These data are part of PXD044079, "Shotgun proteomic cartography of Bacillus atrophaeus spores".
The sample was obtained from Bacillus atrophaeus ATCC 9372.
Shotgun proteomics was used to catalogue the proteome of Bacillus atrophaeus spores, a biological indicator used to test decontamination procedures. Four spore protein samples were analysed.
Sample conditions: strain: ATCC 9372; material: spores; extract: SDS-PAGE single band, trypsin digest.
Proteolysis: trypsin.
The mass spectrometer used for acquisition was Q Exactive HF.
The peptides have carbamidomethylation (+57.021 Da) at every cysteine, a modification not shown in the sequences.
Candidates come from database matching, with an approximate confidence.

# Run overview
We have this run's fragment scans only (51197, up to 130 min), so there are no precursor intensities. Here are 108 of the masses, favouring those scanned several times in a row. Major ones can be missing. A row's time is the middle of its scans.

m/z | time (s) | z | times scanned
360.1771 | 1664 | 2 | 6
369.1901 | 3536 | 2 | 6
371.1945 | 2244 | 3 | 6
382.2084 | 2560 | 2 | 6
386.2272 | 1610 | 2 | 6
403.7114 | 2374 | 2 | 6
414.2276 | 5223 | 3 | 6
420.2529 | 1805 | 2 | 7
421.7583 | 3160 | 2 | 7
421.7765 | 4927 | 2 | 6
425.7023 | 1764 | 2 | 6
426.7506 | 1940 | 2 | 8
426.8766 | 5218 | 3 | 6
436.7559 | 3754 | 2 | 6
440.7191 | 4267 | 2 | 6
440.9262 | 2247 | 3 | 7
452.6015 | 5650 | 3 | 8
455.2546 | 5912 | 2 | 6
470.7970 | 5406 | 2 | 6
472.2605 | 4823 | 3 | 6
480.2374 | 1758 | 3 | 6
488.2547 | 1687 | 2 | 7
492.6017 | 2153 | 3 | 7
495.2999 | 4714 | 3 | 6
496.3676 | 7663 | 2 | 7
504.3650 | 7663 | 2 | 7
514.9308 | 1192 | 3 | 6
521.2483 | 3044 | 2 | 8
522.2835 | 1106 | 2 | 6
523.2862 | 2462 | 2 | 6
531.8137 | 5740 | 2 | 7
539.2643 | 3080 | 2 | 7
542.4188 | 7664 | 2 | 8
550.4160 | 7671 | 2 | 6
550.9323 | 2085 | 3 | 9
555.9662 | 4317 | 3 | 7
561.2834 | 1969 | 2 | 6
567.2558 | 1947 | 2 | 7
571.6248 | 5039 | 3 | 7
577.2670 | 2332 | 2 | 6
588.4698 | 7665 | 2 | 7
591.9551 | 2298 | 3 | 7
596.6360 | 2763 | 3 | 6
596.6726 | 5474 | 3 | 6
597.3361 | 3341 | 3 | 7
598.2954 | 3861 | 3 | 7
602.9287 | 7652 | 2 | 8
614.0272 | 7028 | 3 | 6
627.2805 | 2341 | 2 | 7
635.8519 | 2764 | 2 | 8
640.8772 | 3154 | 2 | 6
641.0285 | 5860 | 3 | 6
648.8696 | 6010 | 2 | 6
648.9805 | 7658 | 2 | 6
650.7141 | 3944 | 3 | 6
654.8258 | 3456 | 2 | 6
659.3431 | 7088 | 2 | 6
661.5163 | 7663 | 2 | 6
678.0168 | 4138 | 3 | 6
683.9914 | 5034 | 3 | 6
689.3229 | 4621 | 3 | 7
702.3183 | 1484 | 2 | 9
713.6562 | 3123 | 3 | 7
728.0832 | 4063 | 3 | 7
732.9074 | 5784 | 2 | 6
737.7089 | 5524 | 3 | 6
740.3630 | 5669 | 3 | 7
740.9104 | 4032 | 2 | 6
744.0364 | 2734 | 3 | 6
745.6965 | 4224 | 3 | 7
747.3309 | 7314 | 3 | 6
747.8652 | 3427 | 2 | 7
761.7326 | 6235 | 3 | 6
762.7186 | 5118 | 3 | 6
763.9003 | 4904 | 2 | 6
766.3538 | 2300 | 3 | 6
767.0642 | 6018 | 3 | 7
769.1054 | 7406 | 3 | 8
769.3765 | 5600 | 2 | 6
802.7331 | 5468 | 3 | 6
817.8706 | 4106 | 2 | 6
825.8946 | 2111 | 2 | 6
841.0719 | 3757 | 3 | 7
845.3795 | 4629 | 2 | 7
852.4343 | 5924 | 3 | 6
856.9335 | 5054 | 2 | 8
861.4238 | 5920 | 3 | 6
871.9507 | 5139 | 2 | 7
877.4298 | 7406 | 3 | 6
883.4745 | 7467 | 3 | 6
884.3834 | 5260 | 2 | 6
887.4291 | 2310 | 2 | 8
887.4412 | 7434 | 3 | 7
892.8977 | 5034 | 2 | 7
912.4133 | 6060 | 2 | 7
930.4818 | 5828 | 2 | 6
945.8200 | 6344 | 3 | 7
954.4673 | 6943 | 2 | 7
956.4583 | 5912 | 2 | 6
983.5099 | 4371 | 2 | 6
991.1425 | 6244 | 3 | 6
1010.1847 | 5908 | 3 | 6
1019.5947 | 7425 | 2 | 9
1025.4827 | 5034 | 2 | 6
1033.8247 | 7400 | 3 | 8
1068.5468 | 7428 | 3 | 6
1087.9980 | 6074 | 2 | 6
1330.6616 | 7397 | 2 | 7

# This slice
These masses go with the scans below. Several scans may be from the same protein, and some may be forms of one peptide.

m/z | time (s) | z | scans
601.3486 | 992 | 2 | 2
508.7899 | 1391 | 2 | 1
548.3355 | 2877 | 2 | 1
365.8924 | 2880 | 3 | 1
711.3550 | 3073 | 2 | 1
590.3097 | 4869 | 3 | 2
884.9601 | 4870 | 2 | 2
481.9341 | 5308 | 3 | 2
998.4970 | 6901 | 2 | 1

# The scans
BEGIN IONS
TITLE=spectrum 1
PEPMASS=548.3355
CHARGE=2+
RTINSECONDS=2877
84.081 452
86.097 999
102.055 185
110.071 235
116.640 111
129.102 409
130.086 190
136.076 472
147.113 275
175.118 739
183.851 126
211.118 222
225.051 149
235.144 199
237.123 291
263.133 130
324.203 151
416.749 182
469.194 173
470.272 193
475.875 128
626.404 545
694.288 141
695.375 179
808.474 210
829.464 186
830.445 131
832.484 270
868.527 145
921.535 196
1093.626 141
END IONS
Ion assignments: y1 at 175.12 | y6 at 626.40 | y8 at 868.53 | b4 at 470.27 | b7 at 695.38 | b8 at 808.47 | b9 at 921.54 | b2-17 at 211.12 | b3-17 at 324.20 | imm(L/I) at 86.10 | imm(E) at 102.06
Possible sequences:
#1 ARIEPGAIIR (prob. 0.99)
Source protein: 2,3,4,5-tetrahydropyridine-2,6-dicarboxylate N-acetyltransferase (dapH, A0ABM5LW00)

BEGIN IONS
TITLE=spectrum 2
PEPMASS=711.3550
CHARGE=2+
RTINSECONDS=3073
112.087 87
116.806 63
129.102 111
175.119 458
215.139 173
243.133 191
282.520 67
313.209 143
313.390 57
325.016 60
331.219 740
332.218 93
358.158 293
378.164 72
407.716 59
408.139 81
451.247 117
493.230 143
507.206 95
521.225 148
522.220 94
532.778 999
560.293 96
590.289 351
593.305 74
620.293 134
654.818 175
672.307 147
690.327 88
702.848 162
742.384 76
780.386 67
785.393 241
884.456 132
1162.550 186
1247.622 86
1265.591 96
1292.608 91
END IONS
Ion assignments: y1 at 175.12 | y2 at 331.22 | y4 at 560.29 | y7^2+ at 451.25 | y8^2+ at 532.78 | y9^2+ at 590.29 | y10^2+ at 654.82 | b2 at 243.13 | b3 at 358.16 | b4 at 521.23 | b5 at 620.29 | y2-18 at 313.21 | y5-17 at 672.31 | y6-17 at 785.39 | y7-17 at 884.46 | y9-17 at 1162.55 | a2 at 215.14 | a4 at 493.23 | parent-17^2+ at 702.85 | internal DYV at 378.16 | internal EDY at 408.14 | internal EDYV at 507.21 | imm(R-17) at 112.09
Possible sequences:
#1 IEDYVLENDRR (prob. 0.99)
Source protein: 2,3,4,5-tetrahydropyridine-2,6-dicarboxylate N-acetyltransferase (dapH, A0ABM5LW00)

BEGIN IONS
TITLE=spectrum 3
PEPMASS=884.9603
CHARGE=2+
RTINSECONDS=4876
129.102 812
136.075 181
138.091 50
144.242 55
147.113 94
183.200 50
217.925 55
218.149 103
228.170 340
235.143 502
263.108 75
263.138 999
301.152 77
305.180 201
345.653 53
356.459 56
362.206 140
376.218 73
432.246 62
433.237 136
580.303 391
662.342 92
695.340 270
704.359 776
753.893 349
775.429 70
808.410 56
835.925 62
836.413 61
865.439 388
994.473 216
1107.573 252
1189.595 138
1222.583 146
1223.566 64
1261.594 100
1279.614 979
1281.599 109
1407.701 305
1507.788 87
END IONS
Ion assignments: y1 at 147.11 | y2 at 218.15 | y3 at 305.18 | y4 at 376.22 | y5 at 433.24 | y6 at 580.30 | y7 at 695.34 | y8 at 808.41 | y9 at 865.44 | y10 at 994.47 | y11 at 1107.57 | y12 at 1222.58 | y13 at 1279.61 | y14 at 1407.70 | y14^2+ at 704.36 | y15^2+ at 753.89 | b2 at 263.14 | b3 at 362.21 | b6 at 662.34 | b7 at 775.43 | b11 at 1189.60 | y1-18 at 129.10 | y13-18 at 1261.59 | a2 at 235.14 | internal VK at 228.17 | internal KGD at 301.15 | imm(Y) at 136.08
Possible sequences:
#1 VYVKGDLEGIDFGASAK (prob. 0.99)
Source protein: 2,3,4,5-tetrahydropyridine-2,6-dicarboxylate N-acetyltransferase (dapH, A0ABM5LW00)

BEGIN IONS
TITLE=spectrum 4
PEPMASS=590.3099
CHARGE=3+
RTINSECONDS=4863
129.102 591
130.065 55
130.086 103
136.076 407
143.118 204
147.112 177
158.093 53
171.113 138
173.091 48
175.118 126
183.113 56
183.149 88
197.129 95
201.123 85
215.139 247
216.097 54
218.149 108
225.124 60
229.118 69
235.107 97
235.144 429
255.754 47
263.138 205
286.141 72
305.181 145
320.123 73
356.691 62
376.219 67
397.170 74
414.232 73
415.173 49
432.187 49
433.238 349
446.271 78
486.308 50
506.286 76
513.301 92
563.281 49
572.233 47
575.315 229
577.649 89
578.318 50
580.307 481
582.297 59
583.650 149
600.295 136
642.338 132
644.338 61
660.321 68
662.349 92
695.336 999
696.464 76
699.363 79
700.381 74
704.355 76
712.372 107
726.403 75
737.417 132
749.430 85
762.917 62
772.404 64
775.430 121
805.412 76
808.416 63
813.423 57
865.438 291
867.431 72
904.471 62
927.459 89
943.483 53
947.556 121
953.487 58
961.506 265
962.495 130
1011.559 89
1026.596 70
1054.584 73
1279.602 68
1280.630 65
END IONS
Same neutral mass as scan 3, at another charge and at about the same time. The peaks in common include scan 3's y4, y5, y6, y7, y8, y9, y13 and y14^2+.
Ion assignments: y1 at 147.11 | y2 at 218.15 | y3 at 305.18 | y4 at 376.22 | y5 at 433.24 | y6 at 580.31 | y7 at 695.34 | y8 at 808.42 | y9 at 865.44 | y13 at 1279.60 | y14^2+ at 704.36 | b2 at 263.14 | b6 at 662.35 | b7 at 775.43 | b8 at 904.47 | y1-18 at 129.10 | y1-17 at 130.09 | y2-17 at 201.12 | y6-17 at 563.28 | b6-18 at 644.34 | b9-18 at 943.48 | b12-17^2+ at 660.32 | a2 at 235.14 | internal GI-28 at 143.12 | internal GI at 171.11 | internal GAS at 216.10 | internal DL at 229.12 | internal DFG at 320.12 | internal KGDL at 414.23 | imm(Y) at 136.08
Possible sequences:
#1 VYVKGDLEGIDFGASAK (prob. 0.99)
Source protein: 2,3,4,5-tetrahydropyridine-2,6-dicarboxylate N-acetyltransferase (dapH, A0ABM5LW00)

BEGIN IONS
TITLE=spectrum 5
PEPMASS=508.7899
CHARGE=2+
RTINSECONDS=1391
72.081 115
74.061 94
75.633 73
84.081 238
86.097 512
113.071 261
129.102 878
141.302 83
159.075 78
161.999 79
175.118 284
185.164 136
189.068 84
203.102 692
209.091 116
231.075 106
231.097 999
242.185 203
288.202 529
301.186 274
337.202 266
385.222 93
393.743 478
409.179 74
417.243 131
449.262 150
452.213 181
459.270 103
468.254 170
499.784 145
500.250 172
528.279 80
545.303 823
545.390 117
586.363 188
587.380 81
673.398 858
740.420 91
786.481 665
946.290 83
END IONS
Ion assignments: y1 at 175.12 | y2 at 288.20 | y3 at 417.24 | y4 at 545.30 | y5 at 673.40 | y5^2+ at 337.20 | y6 at 786.48 | y6^2+ at 393.74 | b2 at 231.10 | y4-17 at 528.28 | y7-18^2+ at 449.26 | a1 at 74.06 | a2 at 203.10 | parent-18^2+ at 499.78 | internal IK at 242.19 | imm(K-17) at 84.08 | imm(L/I) at 86.10
Possible sequences:
#1 TEIKQELR (prob. 0.99)
Source protein: 2,3,4,5-tetrahydropyridine-2,6-dicarboxylate N-acetyltransferase (dapH, A0ABM5LW00)

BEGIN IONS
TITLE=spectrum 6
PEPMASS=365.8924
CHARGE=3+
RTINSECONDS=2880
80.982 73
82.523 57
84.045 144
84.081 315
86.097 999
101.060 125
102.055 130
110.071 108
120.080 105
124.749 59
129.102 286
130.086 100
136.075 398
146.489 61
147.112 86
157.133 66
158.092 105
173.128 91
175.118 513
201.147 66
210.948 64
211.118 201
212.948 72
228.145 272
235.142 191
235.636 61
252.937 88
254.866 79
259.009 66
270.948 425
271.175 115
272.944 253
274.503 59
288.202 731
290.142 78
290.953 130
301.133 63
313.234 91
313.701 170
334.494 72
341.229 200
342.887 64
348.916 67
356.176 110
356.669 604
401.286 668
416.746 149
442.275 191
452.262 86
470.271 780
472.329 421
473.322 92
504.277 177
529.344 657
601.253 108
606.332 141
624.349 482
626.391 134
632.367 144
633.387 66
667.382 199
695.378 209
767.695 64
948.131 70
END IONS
The same neutral mass as scan 1, at another charge and at about the same time. The peaks in common include scan 1's b4, b7, y1 and y6.
Ion assignments: y1 at 175.12 | y2 at 288.20 | y3 at 401.29 | y3^2+ at 201.15 | y4 at 472.33 | y5 at 529.34 | y6 at 626.39 | y6^2+ at 313.70 | b2 at 228.15 | b3 at 341.23 | b4 at 470.27 | b4^2+ at 235.64 | b6 at 624.35 | b7 at 695.38 | y1-17 at 158.09 | y2-17 at 271.18 | b2-17 at 211.12 | b4-18 at 452.26 | b6-18 at 606.33 | a3 at 313.23 | a4 at 442.28 | a7 at 667.38 | imm(E-18) at 84.05 | imm(L/I) at 86.10 | imm(E) at 102.06
Possible sequences:
#1 ARIEPGAIIR (prob. 0.99)
Source protein: 2,3,4,5-tetrahydropyridine-2,6-dicarboxylate N-acetyltransferase (dapH, A0ABM5LW00)

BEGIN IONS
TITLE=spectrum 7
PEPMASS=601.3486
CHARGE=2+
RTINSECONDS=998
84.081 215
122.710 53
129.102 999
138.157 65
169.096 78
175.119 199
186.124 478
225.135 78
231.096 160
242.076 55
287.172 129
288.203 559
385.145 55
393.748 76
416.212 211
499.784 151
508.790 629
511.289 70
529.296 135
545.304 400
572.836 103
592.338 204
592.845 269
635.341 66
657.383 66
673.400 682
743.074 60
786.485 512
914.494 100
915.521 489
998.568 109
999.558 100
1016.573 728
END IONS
Against scan 5, this peptide measures about 185.12 Da heavier. Recurring here: scan 5's y1, y2, y4, y5, y6 and y6^2+. Shifted by that mass: scan 5's b2 to 416.21 (b4 here).
Ion assignments: y1 at 175.12 | y2 at 288.20 | y4 at 545.30 | y5 at 673.40 | y6 at 786.49 | y6^2+ at 393.75 | y7 at 915.52 | y8 at 1016.57 | y8^2+ at 508.79 | y9^2+ at 572.84 | b2 at 186.12 | b3 at 287.17 | b4 at 416.21 | b5 at 529.30 | b8 at 914.49 | y8-18 at 998.57 | y8-17 at 999.56 | y8-18^2+ at 499.78 | b2-17 at 169.10 | b5-18 at 511.29 | parent-18^2+ at 592.34 | internal TE at 231.10 | imm(K-17) at 84.08 | parent-18^2+ isotope at 592.85
Possible sequences:
#1 GKTEIKQELR (prob. 0.99)
Source protein: 2,3,4,5-tetrahydropyridine-2,6-dicarboxylate N-acetyltransferase (dapH, A0ABM5LW00)

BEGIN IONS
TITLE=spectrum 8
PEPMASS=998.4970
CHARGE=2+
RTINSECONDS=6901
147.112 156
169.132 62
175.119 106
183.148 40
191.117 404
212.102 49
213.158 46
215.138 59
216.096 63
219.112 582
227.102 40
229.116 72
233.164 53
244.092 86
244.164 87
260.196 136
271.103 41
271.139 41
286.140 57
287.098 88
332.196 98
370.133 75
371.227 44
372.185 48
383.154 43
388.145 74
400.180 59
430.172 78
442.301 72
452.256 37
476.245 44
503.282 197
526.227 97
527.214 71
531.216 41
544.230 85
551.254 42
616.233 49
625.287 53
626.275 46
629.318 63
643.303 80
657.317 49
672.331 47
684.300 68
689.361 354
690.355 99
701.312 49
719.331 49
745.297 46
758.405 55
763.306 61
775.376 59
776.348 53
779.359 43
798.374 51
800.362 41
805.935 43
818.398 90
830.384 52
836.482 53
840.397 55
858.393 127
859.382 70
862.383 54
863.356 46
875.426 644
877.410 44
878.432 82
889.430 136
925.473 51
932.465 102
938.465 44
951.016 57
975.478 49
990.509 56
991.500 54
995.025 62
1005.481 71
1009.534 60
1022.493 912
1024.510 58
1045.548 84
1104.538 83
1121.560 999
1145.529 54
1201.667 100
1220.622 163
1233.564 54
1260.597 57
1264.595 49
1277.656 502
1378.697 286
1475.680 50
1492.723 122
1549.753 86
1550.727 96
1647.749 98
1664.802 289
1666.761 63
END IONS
Ion assignments: y1 at 147.11 | y2 at 260.20 | y4 at 503.28 | y5 at 689.36 | y6 at 818.40 | y8 at 1022.49 | y10 at 1220.62 | y11 at 1277.66 | y12 at 1378.70 | y13 at 1492.72 | y14 at 1549.75 | y14^2+ at 775.38 | y15 at 1664.80 | y16^2+ at 889.43 | b2 at 219.11 | b3 at 332.20 | b7 at 719.33 | b8 at 776.35 | b9 at 875.43 | b11 at 1121.56 | y3-18 at 371.23 | y5-17 at 672.33 | y8-17 at 1005.48 | y15-17 at 1647.75 | b7-18 at 701.31 | b9-17 at 858.39 | b11-17 at 1104.54 | b14-18 at 1475.68 | a2 at 191.12 | internal NT at 216.10 | internal LN[Deamidated] at 229.12 | internal NE at 244.09 | internal LN[Deamidated]G at 286.14 | internal N[Deamidated]GN at 287.10 | internal NTGV at 372.19 | internal N[Deamidated]GNT at 388.15 | internal LN[Deamidated]GN at 400.18 | internal EWN at 430.17
Possible sequences:
#1 AFLN[Deamidated]GNTGVVFGEWNEIK (prob. 0.95)
Source protein: 2,3,4,5-tetrahydropyridine-2,6-dicarboxylate N-acetyltransferase (dapH, A0ABM5LW00)

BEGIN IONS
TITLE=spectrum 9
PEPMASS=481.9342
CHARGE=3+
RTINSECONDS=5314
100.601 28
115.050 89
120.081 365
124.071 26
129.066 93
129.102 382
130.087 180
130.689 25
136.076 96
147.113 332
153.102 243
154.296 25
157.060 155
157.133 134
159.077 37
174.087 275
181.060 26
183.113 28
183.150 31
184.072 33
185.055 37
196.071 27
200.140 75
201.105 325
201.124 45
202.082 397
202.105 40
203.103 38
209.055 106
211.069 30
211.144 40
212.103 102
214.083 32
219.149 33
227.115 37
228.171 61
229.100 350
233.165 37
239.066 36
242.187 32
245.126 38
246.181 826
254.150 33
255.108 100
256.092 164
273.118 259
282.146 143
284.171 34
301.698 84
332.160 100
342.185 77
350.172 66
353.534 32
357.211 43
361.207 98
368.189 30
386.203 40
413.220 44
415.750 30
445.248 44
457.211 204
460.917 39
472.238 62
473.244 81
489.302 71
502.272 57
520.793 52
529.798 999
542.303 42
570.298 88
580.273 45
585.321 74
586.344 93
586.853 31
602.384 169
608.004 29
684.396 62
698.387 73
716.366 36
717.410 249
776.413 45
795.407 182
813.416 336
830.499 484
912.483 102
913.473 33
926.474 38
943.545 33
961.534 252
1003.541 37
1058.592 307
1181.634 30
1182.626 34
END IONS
Ion assignments: y1 at 147.11 | y2 at 246.18 | y3 at 361.21 | y4 at 489.30 | y5 at 602.38 | y5^2+ at 301.70 | y6 at 717.41 | y7 at 830.50 | y7^2+ at 415.75 | y8 at 961.53 | y9 at 1058.59 | y9^2+ at 529.80 | y10^2+ at 586.34 | b2 at 202.08 | b3 at 273.12 | b4 at 386.20 | b10^2+ at 542.30 | y1-18 at 129.10 | y1-17 at 130.09 | y2-18 at 228.17 | y9-18^2+ at 520.79 | b2-18 at 184.07 | b2-17 at 185.06 | b3-18 at 255.11 | b3-17 at 256.09 | b4-18 at 368.19 | a2 at 174.09 | a3 at 245.13 | internal SA at 159.08 | internal IP-28 at 183.15 | internal PM-28 at 201.11 | internal IP at 211.14 | internal PM at 229.10 | internal LK at 242.19 | internal IPM at 342.19 | internal DLK at 357.21 | internal AIPM at 413.22 | internal PMLD at 457.21 | internal DLKD at 472.24 | internal MLDL at 473.24 | internal PMLDL at 570.30 | internal PMLDLK at 698.39
Possible sequences:
#1 NSAIPMLDLKDVK (prob. 0.99)
Source protein: 2,3,4,5-tetrahydropyridine-2,6-dicarboxylate N-acetyltransferase (dapH, A0ABM5LW00)

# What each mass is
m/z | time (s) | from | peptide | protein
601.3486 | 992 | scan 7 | GKTEIKQELR | dapH
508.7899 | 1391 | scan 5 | TEIKQELR | dapH
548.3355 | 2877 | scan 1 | ARIEPGAIIR | dapH
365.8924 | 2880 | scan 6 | ARIEPGAIIR | dapH
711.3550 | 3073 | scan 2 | IEDYVLENDRR | dapH
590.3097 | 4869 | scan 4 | VYVKGDLEGIDFGASAK | dapH
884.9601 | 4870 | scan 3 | VYVKGDLEGIDFGASAK | dapH
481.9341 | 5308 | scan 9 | NSAIPMLDLKDVK | dapH
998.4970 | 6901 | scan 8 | AFLN[Deamidated]GNTGVVFGEWNEIK | dapH

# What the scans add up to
- Scans 1, 2, 3, 4, 5, 6, 7, 8 and 9: 7 peptides of 2,3,4,5-tetrahydropyridine-2,6-dicarboxylate N-acetyltransferase (dapH, A0ABM5LW00). These scans cover residues 24-58, 68-101 and 225-234 of its 236 residues.